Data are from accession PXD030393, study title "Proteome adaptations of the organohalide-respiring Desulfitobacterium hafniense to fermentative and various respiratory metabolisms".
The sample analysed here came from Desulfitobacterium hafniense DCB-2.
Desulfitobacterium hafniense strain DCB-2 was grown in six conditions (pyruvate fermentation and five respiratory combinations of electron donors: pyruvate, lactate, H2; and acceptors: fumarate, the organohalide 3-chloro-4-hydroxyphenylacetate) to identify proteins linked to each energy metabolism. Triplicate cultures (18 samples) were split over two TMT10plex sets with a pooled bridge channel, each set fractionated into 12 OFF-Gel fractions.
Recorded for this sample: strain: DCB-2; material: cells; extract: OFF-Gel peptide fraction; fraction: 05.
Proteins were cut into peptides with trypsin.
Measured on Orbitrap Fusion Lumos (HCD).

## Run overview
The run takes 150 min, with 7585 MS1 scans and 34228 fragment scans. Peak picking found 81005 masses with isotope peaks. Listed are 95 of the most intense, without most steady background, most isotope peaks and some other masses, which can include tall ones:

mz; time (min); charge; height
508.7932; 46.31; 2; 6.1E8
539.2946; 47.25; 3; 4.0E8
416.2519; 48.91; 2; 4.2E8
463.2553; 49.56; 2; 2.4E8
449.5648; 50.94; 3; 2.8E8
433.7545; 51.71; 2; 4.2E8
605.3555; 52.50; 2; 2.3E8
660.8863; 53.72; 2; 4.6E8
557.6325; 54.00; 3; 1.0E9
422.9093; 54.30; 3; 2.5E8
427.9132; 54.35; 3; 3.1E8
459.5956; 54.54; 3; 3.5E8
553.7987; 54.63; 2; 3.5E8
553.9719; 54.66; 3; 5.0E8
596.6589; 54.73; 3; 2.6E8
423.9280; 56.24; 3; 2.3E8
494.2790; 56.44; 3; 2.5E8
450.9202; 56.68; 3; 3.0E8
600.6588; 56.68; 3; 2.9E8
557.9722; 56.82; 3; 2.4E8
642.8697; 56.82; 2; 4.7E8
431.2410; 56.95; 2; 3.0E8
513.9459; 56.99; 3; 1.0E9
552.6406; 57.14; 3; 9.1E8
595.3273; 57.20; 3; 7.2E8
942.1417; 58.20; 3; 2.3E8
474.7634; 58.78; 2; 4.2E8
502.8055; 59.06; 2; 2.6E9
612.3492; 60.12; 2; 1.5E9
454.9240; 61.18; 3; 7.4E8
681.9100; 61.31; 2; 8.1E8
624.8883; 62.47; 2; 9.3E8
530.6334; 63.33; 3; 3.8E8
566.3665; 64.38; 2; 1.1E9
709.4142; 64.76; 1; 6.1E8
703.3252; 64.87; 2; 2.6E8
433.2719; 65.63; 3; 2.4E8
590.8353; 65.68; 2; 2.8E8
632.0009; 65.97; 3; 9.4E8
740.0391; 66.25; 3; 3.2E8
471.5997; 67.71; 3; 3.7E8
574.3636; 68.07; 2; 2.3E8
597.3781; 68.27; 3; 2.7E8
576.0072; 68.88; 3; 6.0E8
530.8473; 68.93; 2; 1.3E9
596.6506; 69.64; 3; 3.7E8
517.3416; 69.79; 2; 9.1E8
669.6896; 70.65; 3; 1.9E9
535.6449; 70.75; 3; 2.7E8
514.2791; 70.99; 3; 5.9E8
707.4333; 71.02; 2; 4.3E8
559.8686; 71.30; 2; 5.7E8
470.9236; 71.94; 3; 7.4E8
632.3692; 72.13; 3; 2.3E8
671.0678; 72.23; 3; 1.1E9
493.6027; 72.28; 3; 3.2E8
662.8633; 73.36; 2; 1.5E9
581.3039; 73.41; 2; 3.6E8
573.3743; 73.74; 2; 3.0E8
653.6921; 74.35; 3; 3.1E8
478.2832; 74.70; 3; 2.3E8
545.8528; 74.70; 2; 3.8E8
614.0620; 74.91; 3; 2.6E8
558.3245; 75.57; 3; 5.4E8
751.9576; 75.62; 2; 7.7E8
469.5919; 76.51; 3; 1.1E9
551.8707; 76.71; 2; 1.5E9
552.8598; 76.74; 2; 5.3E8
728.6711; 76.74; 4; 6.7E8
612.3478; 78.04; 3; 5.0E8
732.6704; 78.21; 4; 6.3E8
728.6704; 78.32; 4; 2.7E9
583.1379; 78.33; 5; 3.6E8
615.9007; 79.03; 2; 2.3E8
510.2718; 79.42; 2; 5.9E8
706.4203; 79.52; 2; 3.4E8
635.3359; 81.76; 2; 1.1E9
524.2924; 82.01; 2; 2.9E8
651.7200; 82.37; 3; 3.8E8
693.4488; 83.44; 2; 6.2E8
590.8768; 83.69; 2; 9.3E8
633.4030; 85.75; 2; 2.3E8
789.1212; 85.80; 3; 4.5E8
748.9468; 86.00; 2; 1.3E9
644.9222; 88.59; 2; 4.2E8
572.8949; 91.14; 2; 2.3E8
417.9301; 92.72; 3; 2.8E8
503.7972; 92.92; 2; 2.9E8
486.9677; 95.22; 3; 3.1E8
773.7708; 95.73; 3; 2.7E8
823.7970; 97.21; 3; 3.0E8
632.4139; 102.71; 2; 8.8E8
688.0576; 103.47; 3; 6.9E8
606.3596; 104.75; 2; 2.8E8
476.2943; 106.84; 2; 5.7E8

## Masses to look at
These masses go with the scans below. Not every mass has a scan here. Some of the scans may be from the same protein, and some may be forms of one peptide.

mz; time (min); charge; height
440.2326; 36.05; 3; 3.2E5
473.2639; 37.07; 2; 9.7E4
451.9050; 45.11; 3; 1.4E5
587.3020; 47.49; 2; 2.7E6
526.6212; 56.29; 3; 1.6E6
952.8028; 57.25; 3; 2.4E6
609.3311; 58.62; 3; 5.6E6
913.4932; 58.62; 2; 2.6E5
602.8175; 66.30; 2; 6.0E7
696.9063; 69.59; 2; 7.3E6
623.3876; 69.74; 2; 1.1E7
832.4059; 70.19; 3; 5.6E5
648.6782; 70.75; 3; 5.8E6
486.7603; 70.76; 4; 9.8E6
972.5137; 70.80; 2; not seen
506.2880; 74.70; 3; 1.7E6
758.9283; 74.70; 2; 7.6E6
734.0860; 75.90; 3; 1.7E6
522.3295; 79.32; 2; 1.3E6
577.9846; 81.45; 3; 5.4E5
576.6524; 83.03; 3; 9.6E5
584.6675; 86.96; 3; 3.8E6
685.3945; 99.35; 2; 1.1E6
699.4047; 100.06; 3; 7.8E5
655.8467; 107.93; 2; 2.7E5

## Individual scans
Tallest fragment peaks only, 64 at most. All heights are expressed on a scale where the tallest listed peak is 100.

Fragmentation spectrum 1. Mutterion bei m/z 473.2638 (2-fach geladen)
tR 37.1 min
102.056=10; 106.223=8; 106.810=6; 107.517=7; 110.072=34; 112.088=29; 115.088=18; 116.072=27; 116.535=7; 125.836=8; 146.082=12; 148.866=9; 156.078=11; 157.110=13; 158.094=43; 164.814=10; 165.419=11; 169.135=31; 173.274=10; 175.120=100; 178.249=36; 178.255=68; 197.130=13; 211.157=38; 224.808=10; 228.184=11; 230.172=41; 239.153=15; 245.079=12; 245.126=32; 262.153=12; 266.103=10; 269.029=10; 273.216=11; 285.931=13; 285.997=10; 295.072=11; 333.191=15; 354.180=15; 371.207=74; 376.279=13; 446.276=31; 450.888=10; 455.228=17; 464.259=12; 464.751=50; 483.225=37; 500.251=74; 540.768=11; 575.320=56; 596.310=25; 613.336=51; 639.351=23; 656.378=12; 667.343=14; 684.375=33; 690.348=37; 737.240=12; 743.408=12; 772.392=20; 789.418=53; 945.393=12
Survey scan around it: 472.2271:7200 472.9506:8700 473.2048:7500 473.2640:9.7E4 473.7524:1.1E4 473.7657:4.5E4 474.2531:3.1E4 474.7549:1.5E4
Peptide: RVDELASR - 0.99
Protein: NADH-quinone oxidoreductase subunit C (nuoC, B8FRK5)
Ion assignments: y(1) at 175.120, b(3) at 371.207, b(4) at 500.251, y(5) at 575.320, y(7) at 789.418, b(5) at 613.336, p-NH3++ at 464.751, y(1)-NH3 at 158.094, b(4)-NH3 at 483.225, y(6) at 690.348, b(6) at 684.375, y(2)-NH3 at 245.126, y(4) at 446.276, immonium R-NH3 at 112.088, b(5)-NH3 at 596.310, y(7)-NH3 at 772.392, y(3) at 333.191, b(3)-NH3 at 354.180, b(2)-NH3 at 239.153, b(6)-NH3 at 667.343, y(1)-H2O at 157.110, p-H2O++ at 464.259, y(2) at 262.153, internal DE at 245.079, a(6) at 656.378, a(2) at 228.184, immonium E at 102.056

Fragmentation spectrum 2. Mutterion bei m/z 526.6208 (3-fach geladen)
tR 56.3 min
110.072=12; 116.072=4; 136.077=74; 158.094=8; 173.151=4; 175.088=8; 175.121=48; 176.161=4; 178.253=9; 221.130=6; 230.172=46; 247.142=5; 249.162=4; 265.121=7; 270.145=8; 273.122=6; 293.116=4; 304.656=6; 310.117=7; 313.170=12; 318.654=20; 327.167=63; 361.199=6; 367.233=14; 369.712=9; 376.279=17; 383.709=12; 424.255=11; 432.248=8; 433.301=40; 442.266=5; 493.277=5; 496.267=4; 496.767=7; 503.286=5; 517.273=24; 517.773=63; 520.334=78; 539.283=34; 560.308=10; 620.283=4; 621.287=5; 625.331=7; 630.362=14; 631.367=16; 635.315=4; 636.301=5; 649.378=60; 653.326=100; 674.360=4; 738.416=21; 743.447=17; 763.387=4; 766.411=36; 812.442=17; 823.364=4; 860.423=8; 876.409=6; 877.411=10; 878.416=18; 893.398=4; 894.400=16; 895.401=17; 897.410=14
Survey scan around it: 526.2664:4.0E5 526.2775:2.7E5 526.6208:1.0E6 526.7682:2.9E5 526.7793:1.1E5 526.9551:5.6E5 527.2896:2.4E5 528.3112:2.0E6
Peptide: (+229.16)-HGN(+0.98)NLYESGK(+229.16) - 0.98
Protein: Hydro-lyase, Fe-S type, tartrate/fumarate subfamily, beta subunit (Dhaf_4396, B8FVJ9)
Ion assignments: b(4) at 653.326, y(3) at 520.334, immonium Y at 136.077, b(4)++ at 327.167, y(4) at 649.378, whole tag at 230.172, y(2) at 433.301, b(5) at 766.411, b(3) at 539.283, a(5) at 738.416, b(4)-NH3++ at 318.654, y(5) at 812.442, y(1) at 376.279, y(4)-H2O at 631.367, b(1) at 367.233, b(5)++ at 383.709, immonium H at 110.072, b(2) at 424.255, b(3)++ at 270.145, a(4) at 625.331, internal YE-CO at 265.121, b(4)-NH3 at 636.301, internal YE at 293.116, b(4)-H2O at 635.315

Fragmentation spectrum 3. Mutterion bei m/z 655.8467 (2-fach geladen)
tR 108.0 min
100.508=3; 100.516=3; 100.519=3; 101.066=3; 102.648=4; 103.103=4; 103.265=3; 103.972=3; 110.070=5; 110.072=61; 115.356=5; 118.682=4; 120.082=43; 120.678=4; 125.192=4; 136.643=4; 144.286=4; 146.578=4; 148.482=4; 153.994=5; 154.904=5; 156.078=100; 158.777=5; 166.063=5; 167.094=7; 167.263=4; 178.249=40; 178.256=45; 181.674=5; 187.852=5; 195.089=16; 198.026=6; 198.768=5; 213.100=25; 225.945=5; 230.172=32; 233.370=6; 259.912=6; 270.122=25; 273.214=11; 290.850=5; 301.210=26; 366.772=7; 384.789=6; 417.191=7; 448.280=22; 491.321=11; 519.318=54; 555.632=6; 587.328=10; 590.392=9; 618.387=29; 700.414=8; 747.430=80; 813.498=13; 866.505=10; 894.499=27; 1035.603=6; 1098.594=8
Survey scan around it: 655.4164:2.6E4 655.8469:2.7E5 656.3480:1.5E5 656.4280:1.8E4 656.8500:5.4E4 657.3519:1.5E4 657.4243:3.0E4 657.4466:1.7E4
Peptide: (+229.16)-AFAVEFFGGH - 0.99
Protein: Formate dehydrogenase, gamma subunit (Dhaf_4269, B8FUK4)
Ion assignments: y(1) at 156.078, b(5) at 747.430, immonium H at 110.072, b(3) at 519.318, immonium F at 120.082, whole tag at 230.172, b(4) at 618.387, b(6) at 894.499, b(1) at 301.210, y(2) at 213.100, y(3) at 270.122, b(2) at 448.280, y(2)-H2O at 195.089, a(1) at 273.214, a(3) at 491.321, a(6) at 866.505, a(4) at 590.392, b(8) at 1098.594, y(4) at 417.191

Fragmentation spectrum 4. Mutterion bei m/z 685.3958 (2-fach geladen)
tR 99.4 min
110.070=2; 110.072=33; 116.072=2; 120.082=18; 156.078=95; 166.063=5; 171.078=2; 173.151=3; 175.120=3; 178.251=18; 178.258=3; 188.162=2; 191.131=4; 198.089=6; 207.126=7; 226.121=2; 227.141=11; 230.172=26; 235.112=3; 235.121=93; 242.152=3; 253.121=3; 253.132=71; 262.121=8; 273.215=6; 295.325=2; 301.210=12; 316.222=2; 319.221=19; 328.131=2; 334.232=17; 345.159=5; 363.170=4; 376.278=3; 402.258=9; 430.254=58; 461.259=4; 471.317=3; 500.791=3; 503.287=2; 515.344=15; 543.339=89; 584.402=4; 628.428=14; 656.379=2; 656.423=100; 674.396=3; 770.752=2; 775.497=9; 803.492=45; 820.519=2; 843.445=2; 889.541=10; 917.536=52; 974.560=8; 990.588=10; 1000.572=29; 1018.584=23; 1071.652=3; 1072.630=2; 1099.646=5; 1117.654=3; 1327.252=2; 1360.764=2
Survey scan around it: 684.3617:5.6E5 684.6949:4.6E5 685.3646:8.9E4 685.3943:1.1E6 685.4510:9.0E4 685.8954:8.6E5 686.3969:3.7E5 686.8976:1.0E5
Peptide: (+229.16)-AELIFNTVPH - 0.99
Protein: Dipicolinic acid synthetase, A subunit (Dhaf_3662, B8FQZ2)
Ion assignments: b(4) at 656.423, y(1) at 156.078, y(2)-H2O at 235.121, b(3) at 543.339, y(2) at 253.132, b(2) at 430.254, b(6) at 917.536, b(5) at 803.492, immonium H at 110.072, b(7)-H2O at 1000.572, whole tag at 230.172, b(7) at 1018.584, immonium F at 120.082, a(3) at 515.344, a(4) at 628.428, b(1) at 301.210, a(6) at 889.541, a(7) at 990.588, a(2) at 402.258, a(5) at 775.497, internal FN at 262.121, a(1) at 273.215, internal FNT-H2O at 345.159, b(8)-H2O at 1099.646, internal FNT at 363.170, b(8) at 1117.654

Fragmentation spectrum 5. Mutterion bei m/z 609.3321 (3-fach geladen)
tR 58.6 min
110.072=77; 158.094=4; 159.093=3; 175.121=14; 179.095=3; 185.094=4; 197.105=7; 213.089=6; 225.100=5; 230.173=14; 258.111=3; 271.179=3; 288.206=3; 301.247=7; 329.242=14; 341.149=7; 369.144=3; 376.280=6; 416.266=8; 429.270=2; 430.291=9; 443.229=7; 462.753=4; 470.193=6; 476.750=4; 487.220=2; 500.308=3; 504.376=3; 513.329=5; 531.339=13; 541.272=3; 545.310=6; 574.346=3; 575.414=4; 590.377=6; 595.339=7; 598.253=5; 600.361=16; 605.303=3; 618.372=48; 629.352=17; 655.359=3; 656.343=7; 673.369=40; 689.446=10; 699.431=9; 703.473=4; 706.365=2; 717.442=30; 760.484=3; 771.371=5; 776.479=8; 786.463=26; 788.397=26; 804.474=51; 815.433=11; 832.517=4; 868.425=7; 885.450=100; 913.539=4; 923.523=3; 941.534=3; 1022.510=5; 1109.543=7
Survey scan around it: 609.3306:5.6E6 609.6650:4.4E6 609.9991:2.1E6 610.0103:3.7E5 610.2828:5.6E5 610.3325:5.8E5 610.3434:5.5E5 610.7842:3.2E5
Peptide: (+229.16)-VTTSVSHPDQEQLR - 0.99
Protein: Putative serine protein kinase, PrkA (Dhaf_3006, B8FYV6)
Ion assignments: y(7) at 885.450, immonium H at 110.072, b(6) at 804.474, b(4) at 618.372, y(5) at 673.369, b(5) at 717.442, y(6) at 788.397, b(6)-H2O at 786.463, b(4)-H2O at 600.361, y(1) at 175.121, whole tag at 230.173, b(1) at 329.242, b(3) at 531.339, a(5) at 689.446, b(5)-H2O at 699.431, b(2) at 430.291, y(3) at 416.266, a(6) at 776.479, internal PDQ at 341.149, y(7)++ at 443.229, internal SH-CO at 197.105, y(5)-NH3 at 656.343, y(7)-NH3 at 868.425, y(9) at 1109.543, a(1) at 301.247, a(4) at 590.377, y(4) at 545.310, internal PDQE at 470.193, internal PD at 213.089, y(8) at 1022.510, internal SH at 225.100, b(3)-H2O at 513.329, y(6)-NH3 at 771.371, internal PDQEQ at 598.253, internal PD-CO at 185.094, a(7) at 913.539, y(1)-NH3 at 158.094, y(2) at 288.206, y(5)-H2O at 655.359, b(7) at 941.534, internal QE at 258.111, y(2)-NH3 at 271.179, b(7)-H2O at 923.523

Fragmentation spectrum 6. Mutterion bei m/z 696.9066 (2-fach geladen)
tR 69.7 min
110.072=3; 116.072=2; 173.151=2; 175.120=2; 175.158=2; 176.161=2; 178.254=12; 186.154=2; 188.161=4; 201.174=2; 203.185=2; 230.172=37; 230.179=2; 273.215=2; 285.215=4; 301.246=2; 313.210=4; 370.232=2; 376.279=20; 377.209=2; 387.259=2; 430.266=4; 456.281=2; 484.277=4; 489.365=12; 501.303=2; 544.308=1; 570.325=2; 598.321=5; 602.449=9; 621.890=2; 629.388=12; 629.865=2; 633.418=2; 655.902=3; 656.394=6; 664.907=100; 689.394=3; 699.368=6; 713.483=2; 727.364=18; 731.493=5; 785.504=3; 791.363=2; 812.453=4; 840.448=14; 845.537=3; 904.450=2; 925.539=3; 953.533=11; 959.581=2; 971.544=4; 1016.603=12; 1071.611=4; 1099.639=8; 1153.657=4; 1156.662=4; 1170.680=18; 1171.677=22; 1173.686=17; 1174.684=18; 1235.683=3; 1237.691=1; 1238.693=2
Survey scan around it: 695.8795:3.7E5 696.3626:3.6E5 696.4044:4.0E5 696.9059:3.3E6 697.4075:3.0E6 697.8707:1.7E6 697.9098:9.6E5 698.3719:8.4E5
Peptide: (+229.16)-M(+15.99)GNNELLK(+229.16) - 0.90
Protein: NADH-quinone oxidoreductase subunit C (nuoC, B8FRK5)
Ion assignments: p-CH4SO++ at 664.907, whole tag at 230.172, y(1) at 376.279, b(5)-CH4SO at 727.364, b(6)-CH4SO at 840.448, y(7) at 1016.603, y(2) at 489.365, b(7)-CH4SO at 953.533, y(3) at 602.449, b(4)-CH4SO at 598.321, y(4) at 731.493, b(3)-CH4SO at 484.277, y(5) at 845.537, b(2)-CH4SO at 370.232, b(6) at 904.450, y(6) at 959.581, b(1) at 377.209, b(5) at 791.363, y(4)-H2O at 713.483

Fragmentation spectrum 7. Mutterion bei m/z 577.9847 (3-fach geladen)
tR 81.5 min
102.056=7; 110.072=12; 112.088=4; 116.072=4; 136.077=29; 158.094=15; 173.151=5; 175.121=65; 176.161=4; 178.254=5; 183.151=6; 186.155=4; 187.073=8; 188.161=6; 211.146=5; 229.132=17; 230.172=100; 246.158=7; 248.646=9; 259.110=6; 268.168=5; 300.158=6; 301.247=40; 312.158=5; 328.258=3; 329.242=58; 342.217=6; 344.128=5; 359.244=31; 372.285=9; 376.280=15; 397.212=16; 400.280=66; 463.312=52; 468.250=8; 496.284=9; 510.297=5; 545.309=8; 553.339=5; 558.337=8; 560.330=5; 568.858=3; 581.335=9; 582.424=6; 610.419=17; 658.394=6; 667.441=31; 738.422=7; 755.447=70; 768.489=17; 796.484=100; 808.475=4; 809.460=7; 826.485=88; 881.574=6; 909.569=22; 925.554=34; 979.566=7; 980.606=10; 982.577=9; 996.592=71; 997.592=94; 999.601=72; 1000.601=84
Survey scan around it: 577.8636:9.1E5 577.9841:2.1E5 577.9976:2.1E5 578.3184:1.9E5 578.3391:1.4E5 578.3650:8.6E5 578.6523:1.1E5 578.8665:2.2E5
Peptide: unknown

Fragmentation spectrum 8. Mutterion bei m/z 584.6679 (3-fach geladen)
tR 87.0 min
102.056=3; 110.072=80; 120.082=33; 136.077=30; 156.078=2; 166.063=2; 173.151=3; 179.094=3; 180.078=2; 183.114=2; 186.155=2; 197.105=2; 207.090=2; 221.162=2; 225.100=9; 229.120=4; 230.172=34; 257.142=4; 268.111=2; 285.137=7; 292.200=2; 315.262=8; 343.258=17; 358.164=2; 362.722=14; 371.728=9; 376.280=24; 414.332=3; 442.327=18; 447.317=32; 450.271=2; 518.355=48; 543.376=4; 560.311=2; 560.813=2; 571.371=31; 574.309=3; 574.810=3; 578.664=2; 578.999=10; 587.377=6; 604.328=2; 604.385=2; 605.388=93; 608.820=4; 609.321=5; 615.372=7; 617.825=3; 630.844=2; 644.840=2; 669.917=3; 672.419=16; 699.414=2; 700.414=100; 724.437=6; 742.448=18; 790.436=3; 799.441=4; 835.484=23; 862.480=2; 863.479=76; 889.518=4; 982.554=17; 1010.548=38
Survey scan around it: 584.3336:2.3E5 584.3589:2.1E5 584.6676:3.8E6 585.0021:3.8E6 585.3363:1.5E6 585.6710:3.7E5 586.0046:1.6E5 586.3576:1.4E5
Peptide: (+229.16)-LVEEYFHSAAK(+229.16) - 0.99
Protein: Putative serine protein kinase, PrkA (Dhaf_3006, B8FYV6)
Ion assignments: b(4) at 700.414, y(4) at 605.388, immonium H at 110.072, b(5) at 863.479, y(3) at 518.355, b(6) at 1010.548, whole tag at 230.172, immonium F at 120.082, y(2) at 447.317, b(3) at 571.371, immonium Y at 136.077, y(1) at 376.280, a(5) at 835.484, y(5) at 742.448, b(2) at 442.327, b(1) at 343.258, a(6) at 982.554, a(4) at 672.419, y(5)-H2O++ at 362.722, internal HS at 225.100, y(5)++ at 371.728, a(1) at 315.262, internal FH at 285.137, y(5)-H2O at 724.437, y(4)-H2O at 587.377, b(8)-H2O++ isotope at 609.321, b(8)-H2O++ at 608.820, y(6) at 889.518, a(3) at 543.376, internal FH-CO at 257.142, internal VE at 229.120, b(8)++ at 617.825, b(7)++ isotope at 574.810, a(2) at 414.332, b(7)++ at 574.309, immonium E at 102.056, internal HS-CO at 197.105, internal HS-H2O at 207.090, internal VEE at 358.164, p-H2O+++ at 578.664

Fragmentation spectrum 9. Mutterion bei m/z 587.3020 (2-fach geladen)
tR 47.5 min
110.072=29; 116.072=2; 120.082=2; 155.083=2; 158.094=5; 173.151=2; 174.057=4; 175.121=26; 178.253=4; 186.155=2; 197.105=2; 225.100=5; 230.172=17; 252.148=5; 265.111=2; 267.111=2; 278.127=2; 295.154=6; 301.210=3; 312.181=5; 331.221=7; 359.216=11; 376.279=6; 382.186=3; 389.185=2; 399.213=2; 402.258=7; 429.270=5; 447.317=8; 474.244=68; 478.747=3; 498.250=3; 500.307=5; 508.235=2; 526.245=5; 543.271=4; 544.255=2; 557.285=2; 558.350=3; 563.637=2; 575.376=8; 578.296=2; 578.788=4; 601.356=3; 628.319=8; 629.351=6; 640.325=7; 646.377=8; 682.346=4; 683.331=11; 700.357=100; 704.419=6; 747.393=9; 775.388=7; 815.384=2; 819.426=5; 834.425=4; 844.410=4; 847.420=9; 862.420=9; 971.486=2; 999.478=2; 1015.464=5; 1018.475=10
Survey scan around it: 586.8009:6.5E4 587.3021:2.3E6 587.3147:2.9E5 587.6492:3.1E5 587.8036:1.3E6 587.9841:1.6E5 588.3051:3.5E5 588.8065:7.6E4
Peptide: (+229.16)-EDPGFSHR - 0.99
Protein: FAD dependent oxidoreductase (Dhaf_3145, B8G1B5)
Ion assignments: y(6) at 700.357, b(2) at 474.244, immonium H at 110.072, y(1) at 175.121, whole tag at 230.172, y(6)-NH3 at 683.331, b(1) at 359.216, b(6) at 862.420, a(5) at 747.393, b(4) at 628.319, a(1) at 331.221, b(5) at 775.388, y(2)-NH3 at 295.154, y(1)-NH3 at 158.094, internal PGFSH at 526.245, y(2) at 312.181, internal SH at 225.100, y(6)-H2O at 682.346, a(6) at 834.425, b(6)-H2O at 844.410, p-NH3++ at 578.788, y(3)-NH3 at 382.186, immonium F at 120.082, y(7) at 815.384, a(7) at 971.486, internal SH-CO at 197.105, y(3) at 399.213, internal PGFS at 389.185, p-H2O++ at 578.296, internal PG at 155.083, b(7) at 999.478

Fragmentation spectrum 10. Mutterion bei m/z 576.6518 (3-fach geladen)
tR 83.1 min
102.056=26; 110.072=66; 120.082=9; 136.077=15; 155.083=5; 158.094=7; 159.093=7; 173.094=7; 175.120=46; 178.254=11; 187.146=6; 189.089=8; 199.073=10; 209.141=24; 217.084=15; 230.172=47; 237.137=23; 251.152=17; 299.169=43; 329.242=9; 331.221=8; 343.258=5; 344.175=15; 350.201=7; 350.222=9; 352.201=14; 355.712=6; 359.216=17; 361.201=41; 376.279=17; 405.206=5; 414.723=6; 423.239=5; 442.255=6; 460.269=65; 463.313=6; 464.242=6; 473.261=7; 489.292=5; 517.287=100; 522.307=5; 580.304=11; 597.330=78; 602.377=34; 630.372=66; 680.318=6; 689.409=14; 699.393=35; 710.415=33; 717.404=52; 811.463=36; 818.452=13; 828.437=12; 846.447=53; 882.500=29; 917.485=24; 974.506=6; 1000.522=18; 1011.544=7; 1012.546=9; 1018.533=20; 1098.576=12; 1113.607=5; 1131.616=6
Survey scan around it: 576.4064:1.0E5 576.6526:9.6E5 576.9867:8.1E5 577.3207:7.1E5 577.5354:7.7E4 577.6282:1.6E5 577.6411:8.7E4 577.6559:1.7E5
Peptide: (+229.16)-ETGLSEATLHVWR - 0.99
Protein: Transposase IS3/IS911 family protein (Dhaf_4452, B8FVQ4)
Ion assignments: b(3) at 517.287, y(4) at 597.330, immonium H at 110.072, b(4) at 630.372, b(2) at 460.269, b(6) at 846.447, b(5) at 717.404, whole tag at 230.172, y(1) at 175.120, y(4)++ at 299.169, y(2) at 361.201, y(6) at 811.463, b(5)-H2O at 699.393, a(4) at 602.377, y(5) at 710.415, y(7) at 882.500, immonium E at 102.056, b(7) at 917.485, internal HV-CO at 209.141, internal HV at 237.137, b(8) at 1018.533, b(8)-H2O at 1000.522, b(1) at 359.216, internal LH at 251.152, internal SE at 217.084, y(2)-NH3 at 344.175, internal TLH at 352.201, a(5) at 689.409, a(6) at 818.452, b(6)-H2O at 828.437, y(9) at 1098.576, y(4)-NH3 at 580.304, internal SE-H2O at 199.073, internal LHV at 350.222, y(8) isotope at 1012.546, internal SE-CO at 189.089, a(1) at 331.221, y(1)-NH3 at 158.094, y(8) at 1011.544, internal AT at 173.094, immonium W at 159.093, b(9) at 1131.616, b(2)-H2O at 442.255, y(5)++ at 355.712, internal AT-H2O at 155.083, a(3) at 489.292, b(9)-H2O at 1113.607, internal ATLH at 423.239

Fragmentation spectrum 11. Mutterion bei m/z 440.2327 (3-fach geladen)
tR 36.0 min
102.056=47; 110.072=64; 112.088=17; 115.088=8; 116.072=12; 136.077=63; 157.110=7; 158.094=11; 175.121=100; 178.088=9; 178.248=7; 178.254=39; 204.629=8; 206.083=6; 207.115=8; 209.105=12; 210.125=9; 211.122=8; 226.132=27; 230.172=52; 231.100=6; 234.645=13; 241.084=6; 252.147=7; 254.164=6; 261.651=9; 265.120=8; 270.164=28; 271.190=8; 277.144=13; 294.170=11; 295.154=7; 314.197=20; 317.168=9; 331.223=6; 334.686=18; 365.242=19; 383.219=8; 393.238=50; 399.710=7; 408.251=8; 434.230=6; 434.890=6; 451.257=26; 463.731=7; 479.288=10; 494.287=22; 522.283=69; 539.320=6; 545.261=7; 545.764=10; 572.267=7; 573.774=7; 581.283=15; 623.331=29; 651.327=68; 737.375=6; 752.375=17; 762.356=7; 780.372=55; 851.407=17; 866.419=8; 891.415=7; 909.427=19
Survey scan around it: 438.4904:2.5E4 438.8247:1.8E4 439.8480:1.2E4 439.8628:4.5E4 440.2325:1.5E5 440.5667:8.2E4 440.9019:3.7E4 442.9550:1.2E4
Peptide: (+229.16)-YEEEAHRR - 0.99
Ion assignments: y(1) at 175.121, b(2) at 522.283, b(3) at 651.327, immonium H at 110.072, immonium Y at 136.077, b(4) at 780.372, whole tag at 230.172, b(1) at 393.238, immonium E at 102.056, a(3) at 623.331, y(4)++ at 270.164, y(3)-NH3++ at 226.132, y(3)-NH3 at 451.257, a(2) at 494.287, y(2)-NH3 at 314.197, y(7)-NH3 at 909.427, a(1) at 365.242, y(5)++ at 334.686, b(5) at 851.407, a(4) at 752.375, immonium R-NH3 at 112.088, y(3)++ at 234.645, internal AH at 209.105, y(1)-NH3 at 158.094, internal HR at 294.170, y(4)-NH3++ at 261.651, y(7)++ at 463.731, y(1)-H2O at 157.110, b(4)-H2O at 762.356, y(4) at 539.320, y(2) at 331.223, p-H2O+++ at 434.230

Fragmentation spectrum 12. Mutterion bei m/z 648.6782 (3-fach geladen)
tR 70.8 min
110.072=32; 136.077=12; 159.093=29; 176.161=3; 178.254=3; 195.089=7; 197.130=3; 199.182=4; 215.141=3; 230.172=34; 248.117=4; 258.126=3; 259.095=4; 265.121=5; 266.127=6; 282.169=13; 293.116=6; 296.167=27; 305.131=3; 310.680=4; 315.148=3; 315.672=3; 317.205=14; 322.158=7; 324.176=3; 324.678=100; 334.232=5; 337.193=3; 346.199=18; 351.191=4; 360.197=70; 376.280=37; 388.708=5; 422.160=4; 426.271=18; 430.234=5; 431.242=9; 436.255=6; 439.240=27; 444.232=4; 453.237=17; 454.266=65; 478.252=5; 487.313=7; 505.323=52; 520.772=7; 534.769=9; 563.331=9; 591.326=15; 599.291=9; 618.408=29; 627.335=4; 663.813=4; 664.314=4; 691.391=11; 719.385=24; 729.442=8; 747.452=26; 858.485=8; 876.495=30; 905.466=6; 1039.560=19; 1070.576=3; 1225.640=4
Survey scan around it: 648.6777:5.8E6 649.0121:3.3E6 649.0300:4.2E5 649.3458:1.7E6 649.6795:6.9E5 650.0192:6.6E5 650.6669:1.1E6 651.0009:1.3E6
Peptide: (+229.16)-SHHGAWYEEIEK(+229.16) - 0.99
Protein: Formate dehydrogenase, gamma subunit (Dhaf_4269, B8FUK4)
Ion assignments: b(4)++ at 324.678, b(5)++ at 360.197, b(2) at 454.266, y(2) at 505.323, y(1) at 376.280, whole tag at 230.172, immonium H at 110.072, y(5) at 876.495, y(3) at 618.408, immonium W at 159.093, b(3)++ at 296.167, y(4) at 747.452, b(5) at 719.385, y(6) at 1039.560, a(2) at 426.271, b(6)++ at 453.237, b(3) at 591.326, b(1) at 317.205, immonium Y at 136.077, a(5) at 691.391, a(3) at 563.331, b(7)++ at 534.769, b(8)++ at 599.291, y(5)-H2O at 858.485, y(4)-H2O at 729.442, internal HG at 195.089, y(2)-H2O at 487.313, internal YE at 293.116, internal HGA at 266.127, b(2)-H2O at 436.255, b(6) at 905.466, y(5)-NH3++ at 430.234, internal YE-CO at 265.121, internal YEE at 422.160, y(7) at 1225.640, b(6)-H2O++ at 444.232, b(9)++ isotope at 664.314, b(9)++ at 663.813, b(5)-H2O++ at 351.191, internal EE at 259.095, b(4)-H2O++ at 315.672, internal GAW at 315.148, internal AW at 258.126

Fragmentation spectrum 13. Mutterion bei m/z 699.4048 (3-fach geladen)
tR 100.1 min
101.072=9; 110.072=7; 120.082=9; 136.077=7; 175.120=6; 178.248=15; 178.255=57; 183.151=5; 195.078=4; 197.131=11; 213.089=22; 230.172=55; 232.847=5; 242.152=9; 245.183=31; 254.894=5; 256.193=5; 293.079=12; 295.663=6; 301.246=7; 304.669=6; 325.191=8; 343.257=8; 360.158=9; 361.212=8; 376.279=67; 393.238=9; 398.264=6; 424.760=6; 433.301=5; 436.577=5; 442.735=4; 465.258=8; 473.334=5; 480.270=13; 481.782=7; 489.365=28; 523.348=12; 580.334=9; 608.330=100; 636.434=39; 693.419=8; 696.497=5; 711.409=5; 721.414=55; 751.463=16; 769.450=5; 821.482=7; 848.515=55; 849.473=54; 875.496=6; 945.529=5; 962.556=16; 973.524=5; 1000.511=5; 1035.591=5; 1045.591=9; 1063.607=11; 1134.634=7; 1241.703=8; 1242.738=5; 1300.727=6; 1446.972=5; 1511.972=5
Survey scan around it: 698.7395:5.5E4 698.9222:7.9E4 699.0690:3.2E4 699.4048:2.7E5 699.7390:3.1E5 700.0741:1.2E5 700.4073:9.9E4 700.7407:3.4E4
Peptide: (+229.16)-YSQIQLTANPDFIK(+229.16) - 0.99
Protein: Acetolactate synthase (Dhaf_2482, B8FU96)
Ion assignments: b(3) at 608.330, y(1) at 376.279, y(5) at 848.515, b(4) at 721.414, whole tag at 230.172, b(5) at 849.473, y(3) at 636.434, y(2)++ at 245.183, y(2) at 489.365, internal PD at 213.089, b(6) at 962.556, y(4) at 751.463, b(2) at 480.270, b(7) at 1063.607, immonium F at 120.082, internal QI at 242.152, b(1) at 393.238, a(3) at 580.334, internal PDF at 360.158, immonium Q at 101.072, b(7)-H2O at 1045.591, a(4) at 693.419, y(6)++ at 481.782, a(5) at 821.482, immonium Y at 136.077, y(5)++ at 424.760, b(6)-NH3 at 945.529

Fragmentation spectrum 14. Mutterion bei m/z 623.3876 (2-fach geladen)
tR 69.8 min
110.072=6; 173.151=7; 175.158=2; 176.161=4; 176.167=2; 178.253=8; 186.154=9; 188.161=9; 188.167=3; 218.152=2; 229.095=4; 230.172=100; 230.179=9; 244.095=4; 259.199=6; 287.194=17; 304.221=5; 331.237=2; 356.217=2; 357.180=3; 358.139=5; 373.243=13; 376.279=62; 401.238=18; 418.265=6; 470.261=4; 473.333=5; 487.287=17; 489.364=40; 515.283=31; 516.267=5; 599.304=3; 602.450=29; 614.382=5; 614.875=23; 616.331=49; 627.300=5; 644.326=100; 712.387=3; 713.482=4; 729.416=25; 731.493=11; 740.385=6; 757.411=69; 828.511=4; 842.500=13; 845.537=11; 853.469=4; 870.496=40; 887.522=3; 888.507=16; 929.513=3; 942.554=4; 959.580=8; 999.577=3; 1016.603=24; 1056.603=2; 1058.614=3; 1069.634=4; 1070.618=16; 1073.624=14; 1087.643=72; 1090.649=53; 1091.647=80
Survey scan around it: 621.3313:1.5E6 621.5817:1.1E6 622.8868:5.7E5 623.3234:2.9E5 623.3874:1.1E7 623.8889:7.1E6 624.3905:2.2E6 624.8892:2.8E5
Relative to scan 6, this peptide measures about 147.04 Da lighter. Recurring here: that scan's y(1), y(2), y(3), y(4), y(5) and y(6). Moved by the same mass: scan 6's b(5) to 644.326 (b(4) here), b(6) to 757.411 (b(5) here).
Peptide: (+229.16)-GNNELLK(+229.16) - 0.99
Protein: NADH-quinone oxidoreductase subunit C (nuoC, B8FRK5)
Ion assignments: whole tag at 230.172, b(4) at 644.326, b(5) at 757.411, y(1) at 376.279, a(4) at 616.331, b(6) at 870.496, y(2) at 489.364, b(3) at 515.283, y(3) at 602.450, a(5) at 729.416, p-NH3++ at 614.875, b(2) at 401.238, b(1) at 287.194, a(3) at 487.287, a(2) at 373.243, a(6) at 842.500, y(4) at 731.493, y(5) at 845.537, y(6) at 959.580, a(1) at 259.199, b(5)-NH3 at 740.385, b(4)-NH3 at 627.300, p-H2O++ at 614.382, internal NNE at 358.139, y(4)-H2O at 713.482, y(6)-NH3 at 942.554, internal NE at 244.095, internal NN at 229.095, y(5)-NH3 at 828.511, b(6)-NH3 at 853.469, internal NEL at 357.180

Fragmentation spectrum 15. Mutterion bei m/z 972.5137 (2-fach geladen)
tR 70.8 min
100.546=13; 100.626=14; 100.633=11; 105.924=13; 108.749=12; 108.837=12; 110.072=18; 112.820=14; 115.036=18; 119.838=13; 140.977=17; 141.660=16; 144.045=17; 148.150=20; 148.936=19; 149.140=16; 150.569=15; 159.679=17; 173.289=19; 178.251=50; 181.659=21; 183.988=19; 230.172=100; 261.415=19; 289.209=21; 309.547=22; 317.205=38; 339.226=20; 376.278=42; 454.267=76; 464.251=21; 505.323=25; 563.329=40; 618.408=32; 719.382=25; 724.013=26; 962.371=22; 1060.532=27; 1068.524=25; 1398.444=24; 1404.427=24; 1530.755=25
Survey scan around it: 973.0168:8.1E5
Same neutral mass as scan 12, at another charge and at about the same time. The peaks in common include that scan's b(1), b(2), b(5), y(1), y(2) and y(3).
Peptide: (+229.16)-SHHGAWYEEIEK(+229.16) - 0.99
Protein: Formate dehydrogenase, gamma subunit (Dhaf_4269, B8FUK4)
Ion assignments: whole tag at 230.172, b(2) at 454.267, y(1) at 376.278, a(3) at 563.329, b(1) at 317.205, y(3) at 618.408, b(7) at 1068.524, y(2) at 505.323, b(5) at 719.382, a(1) at 289.209, immonium H at 110.072

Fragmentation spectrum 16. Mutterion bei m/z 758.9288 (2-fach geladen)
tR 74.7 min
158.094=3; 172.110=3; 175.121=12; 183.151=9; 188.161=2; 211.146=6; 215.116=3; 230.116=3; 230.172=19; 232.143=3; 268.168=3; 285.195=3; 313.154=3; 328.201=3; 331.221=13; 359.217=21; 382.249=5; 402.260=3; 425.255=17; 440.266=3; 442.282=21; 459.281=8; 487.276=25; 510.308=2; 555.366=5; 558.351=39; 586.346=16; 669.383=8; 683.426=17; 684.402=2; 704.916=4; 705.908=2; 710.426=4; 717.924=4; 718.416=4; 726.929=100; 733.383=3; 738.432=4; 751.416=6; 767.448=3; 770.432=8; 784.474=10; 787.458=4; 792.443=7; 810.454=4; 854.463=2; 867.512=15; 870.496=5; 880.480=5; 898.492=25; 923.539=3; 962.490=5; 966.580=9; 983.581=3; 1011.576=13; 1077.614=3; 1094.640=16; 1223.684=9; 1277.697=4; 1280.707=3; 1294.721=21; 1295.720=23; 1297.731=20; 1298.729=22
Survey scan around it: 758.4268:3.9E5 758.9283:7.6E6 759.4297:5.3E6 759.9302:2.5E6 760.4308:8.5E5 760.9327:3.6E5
Peptide: (+229.16)-EQVM(+15.99)TQIPLGR - 0.99
Protein: 3-oxoacyl-[acyl-carrier-protein] reductase (Dhaf_3817, B8FRS3)
Ion assignments: p-CH4SO++ at 726.929, a(3) at 558.351, b(2) at 487.276, b(6)-CH4SO at 898.492, y(4) at 442.282, b(1) at 359.217, whole tag at 230.172, y(4)-NH3 at 425.255, y(6) at 683.426, y(10)-CH4SO at 1094.640, b(3) at 586.346, y(8)-CH4SO at 867.512, a(1) at 331.221, b(7)-CH4SO at 1011.576, y(1) at 175.121, y(7) at 784.474, y(9)-CH4SO at 966.580, a(2) at 459.281, b(5)-CH4SO at 770.432, b(4)-CH4SO at 669.383, b(6) at 962.490, y(5) at 555.366, y(2) at 232.143, y(1)-NH3 at 158.094, b(4) at 733.383, y(7)-NH3 at 767.448, y(2)-NH3 at 215.116, internal PLG at 268.168, y(3)-NH3 at 328.201

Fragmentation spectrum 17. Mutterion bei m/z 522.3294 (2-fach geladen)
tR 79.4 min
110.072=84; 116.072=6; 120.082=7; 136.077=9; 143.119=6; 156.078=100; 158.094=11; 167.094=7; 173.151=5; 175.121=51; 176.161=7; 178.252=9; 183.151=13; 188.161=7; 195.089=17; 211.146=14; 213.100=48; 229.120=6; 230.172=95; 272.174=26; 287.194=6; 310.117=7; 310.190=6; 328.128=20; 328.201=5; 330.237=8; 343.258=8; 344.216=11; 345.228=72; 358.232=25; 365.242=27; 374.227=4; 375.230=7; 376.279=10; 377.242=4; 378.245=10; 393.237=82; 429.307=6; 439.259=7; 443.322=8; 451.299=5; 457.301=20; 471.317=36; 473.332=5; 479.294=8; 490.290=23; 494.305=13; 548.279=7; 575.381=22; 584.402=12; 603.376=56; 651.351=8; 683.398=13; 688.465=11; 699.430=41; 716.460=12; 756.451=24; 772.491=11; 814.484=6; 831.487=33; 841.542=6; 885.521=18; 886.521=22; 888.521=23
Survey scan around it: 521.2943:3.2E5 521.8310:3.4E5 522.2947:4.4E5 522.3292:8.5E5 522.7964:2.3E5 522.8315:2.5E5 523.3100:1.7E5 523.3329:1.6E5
Peptide: (+229.16)-GAIIDGLR - 0.99
Protein: RNA polymerase, sigma 28 subunit, FliA/WhiG (Dhaf_4127, B8FTP4)
Ion assignments: whole tag at 230.172, y(3) at 345.228, y(1) at 175.121, b(5) at 699.430, b(3) at 471.317, b(2) at 358.232, b(6) at 756.451, b(4) at 584.402, y(1)-NH3 at 158.094, a(3) at 443.322, a(2) at 330.237, b(1) at 287.194, y(3)-NH3 at 328.201

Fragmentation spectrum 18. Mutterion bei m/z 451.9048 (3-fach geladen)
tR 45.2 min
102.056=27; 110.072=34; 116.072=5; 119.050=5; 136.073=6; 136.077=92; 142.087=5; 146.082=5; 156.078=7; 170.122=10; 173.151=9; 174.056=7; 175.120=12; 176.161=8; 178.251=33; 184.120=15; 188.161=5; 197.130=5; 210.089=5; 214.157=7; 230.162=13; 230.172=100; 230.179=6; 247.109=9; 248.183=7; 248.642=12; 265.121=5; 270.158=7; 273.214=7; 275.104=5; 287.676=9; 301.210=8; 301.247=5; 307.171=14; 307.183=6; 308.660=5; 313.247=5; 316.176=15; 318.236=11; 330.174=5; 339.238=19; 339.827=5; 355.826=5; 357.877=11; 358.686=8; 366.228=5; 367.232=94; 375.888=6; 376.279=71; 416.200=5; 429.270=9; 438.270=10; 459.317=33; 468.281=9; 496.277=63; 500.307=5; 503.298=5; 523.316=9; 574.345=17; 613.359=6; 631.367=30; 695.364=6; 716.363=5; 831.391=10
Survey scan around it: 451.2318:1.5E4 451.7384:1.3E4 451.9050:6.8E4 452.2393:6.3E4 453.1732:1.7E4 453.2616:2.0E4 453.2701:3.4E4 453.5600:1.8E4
Peptide: (+229.16)-HEYGDM(+15.99)K(+229.16) - 0.99
Protein: Uroporphyrinogen decarboxylase (URO-D) domain-containing protein (Dhaf_1833, B8FQI5)
Ion assignments: whole tag at 230.172, b(1) at 367.232, immonium Y at 136.077, y(1) at 376.279, b(2) at 496.277, immonium H at 110.072, y(2)-CH4SO at 459.317, y(4)-CH4SO at 631.367, immonium E at 102.056, a(1) at 339.238, y(3)-CH4SO at 574.345, b(1)++ at 184.120, b(2)++ at 248.642, b(5) at 831.391, y(2) at 523.316, a(2) at 468.281, b(4)++ at 358.686, y(4) at 695.364, b(5)++ at 416.200, b(3)++ at 330.174, b(4) at 716.363

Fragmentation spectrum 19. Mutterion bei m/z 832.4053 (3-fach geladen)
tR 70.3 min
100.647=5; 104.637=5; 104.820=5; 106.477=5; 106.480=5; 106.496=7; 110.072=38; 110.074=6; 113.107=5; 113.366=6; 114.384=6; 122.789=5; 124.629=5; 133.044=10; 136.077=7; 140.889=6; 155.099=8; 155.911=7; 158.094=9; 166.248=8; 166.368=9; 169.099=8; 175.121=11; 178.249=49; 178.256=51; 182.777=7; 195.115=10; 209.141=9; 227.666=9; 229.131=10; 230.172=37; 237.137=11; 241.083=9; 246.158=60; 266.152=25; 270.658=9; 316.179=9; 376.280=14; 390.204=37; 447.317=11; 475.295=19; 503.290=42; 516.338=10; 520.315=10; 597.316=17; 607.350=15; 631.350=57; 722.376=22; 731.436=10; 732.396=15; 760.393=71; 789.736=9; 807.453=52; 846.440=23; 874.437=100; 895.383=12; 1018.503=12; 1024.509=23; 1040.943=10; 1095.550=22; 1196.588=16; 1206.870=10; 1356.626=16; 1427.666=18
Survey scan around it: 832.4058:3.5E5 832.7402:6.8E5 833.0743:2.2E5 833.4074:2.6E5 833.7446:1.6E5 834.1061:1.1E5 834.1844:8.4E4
Peptide: (+229.16)-C(+57.02)IQENPPAC(+57.02)TAGC(+57.02)PIHVDAR - 0.99
Protein: FAD dependent oxidoreductase (Dhaf_3145, B8G1B5)
Ion assignments: b(5) at 874.437, b(4) at 760.393, y(2) at 246.158, b(3) at 631.350, y(7) at 807.453, b(2) at 503.290, immonium H at 110.072, whole tag at 230.172, b(1) at 390.204, internal PPA at 266.152, a(5) at 846.440, y(9) at 1024.509, y(10) at 1095.550, a(2) at 475.295, y(13) at 1427.666, y(5) at 597.316, y(12) at 1356.626, y(11) at 1196.588, a(4) at 732.396, internal HV at 237.137, y(1) at 175.121, y(2)-NH3 at 229.131, immonium C(cam) at 133.044, internal PP at 195.115, internal HV-CO at 209.141, y(1)-NH3 at 158.094, internal PA at 169.099

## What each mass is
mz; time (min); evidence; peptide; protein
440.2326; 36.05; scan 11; (+229.16)-YEEEAHRR; -
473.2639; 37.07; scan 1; RVDELASR; nuoC
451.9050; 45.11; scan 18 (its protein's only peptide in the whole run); (+229.16)-HEYGDM(+15.99)K(+229.16); Uroporphyrinogen decarboxylase (URO-D) domain-containing protein (B8FQI5) (rests on one peptide)
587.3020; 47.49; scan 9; (+229.16)-EDPGFSHR; FAD dependent oxidoreductase (B8G1B5)
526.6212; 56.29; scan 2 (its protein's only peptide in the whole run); (+229.16)-HGN(+0.98)NLYESGK(+229.16); Hydro-lyase, Fe-S type, tartrate/fumarate subfamily, beta subunit (B8FVJ9) (rests on one peptide)
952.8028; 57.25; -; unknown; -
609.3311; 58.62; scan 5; (+229.16)-VTTSVSHPDQEQLR; Putative serine protein kinase, PrkA (B8FYV6)
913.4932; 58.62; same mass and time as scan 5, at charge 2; (+229.16)-VTTSVSHPDQEQLR; Putative serine protein kinase, PrkA (B8FYV6)
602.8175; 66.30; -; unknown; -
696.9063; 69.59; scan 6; (+229.16)-M(+15.99)GNNELLK(+229.16); nuoC
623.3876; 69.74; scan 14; (+229.16)-GNNELLK(+229.16); nuoC
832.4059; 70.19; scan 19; (+229.16)-C(+57.02)IQENPPAC(+57.02)TAGC(+57.02)PIHVDAR; FAD dependent oxidoreductase (B8G1B5)
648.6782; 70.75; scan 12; (+229.16)-SHHGAWYEEIEK(+229.16); Formate dehydrogenase, gamma subunit (B8FUK4)
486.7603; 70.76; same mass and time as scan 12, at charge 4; (+229.16)-SHHGAWYEEIEK(+229.16); Formate dehydrogenase, gamma subunit (B8FUK4)
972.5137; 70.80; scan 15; (+229.16)-SHHGAWYEEIEK(+229.16); Formate dehydrogenase, gamma subunit (B8FUK4)
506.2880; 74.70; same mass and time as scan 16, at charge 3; (+229.16)-EQVM(+15.99)TQIPLGR; 3-oxoacyl-[acyl-carrier-protein] reductase (B8FRS3)
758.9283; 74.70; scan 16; (+229.16)-EQVM(+15.99)TQIPLGR; 3-oxoacyl-[acyl-carrier-protein] reductase (B8FRS3)
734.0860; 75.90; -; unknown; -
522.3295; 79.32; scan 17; (+229.16)-GAIIDGLR; RNA polymerase, sigma 28 subunit, FliA/WhiG (B8FTP4)
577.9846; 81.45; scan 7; unknown; -
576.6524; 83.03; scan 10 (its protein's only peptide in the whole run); (+229.16)-ETGLSEATLHVWR; Transposase IS3/IS911 family protein (B8FVQ4) (rests on one peptide)
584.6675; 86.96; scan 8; (+229.16)-LVEEYFHSAAK(+229.16); Putative serine protein kinase, PrkA (B8FYV6)
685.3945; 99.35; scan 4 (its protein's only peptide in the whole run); (+229.16)-AELIFNTVPH; Dipicolinic acid synthetase, A subunit (B8FQZ2) (rests on one peptide)
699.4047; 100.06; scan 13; (+229.16)-YSQIQLTANPDFIK(+229.16); Acetolactate synthase (B8FU96)
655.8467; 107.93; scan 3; (+229.16)-AFAVEFFGGH; Formate dehydrogenase, gamma subunit (B8FUK4)

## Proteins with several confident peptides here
- Scans 1, 6 and 14: 3 peptides of NADH-quinone oxidoreductase subunit C (nuoC, B8FRK5). These scans cover residues 1-8 and 10-17 of its 163 residues.
- Scans 3, 12 and 15: 2 peptides of Formate dehydrogenase, gamma subunit (Dhaf_4269, B8FUK4). These scans cover residues 106-115 and 210-221 of its 227 residues.
- Scans 5 and 8: 2 peptides of Putative serine protein kinase, PrkA (Dhaf_3006, B8FYV6). These scans cover residues 79-89 and 587-600 of its 633 residues.
- Scans 9 and 19: 2 peptides of FAD dependent oxidoreductase (Dhaf_3145, B8G1B5). These scans cover residues 17-36 and 648-655 of its 769 residues.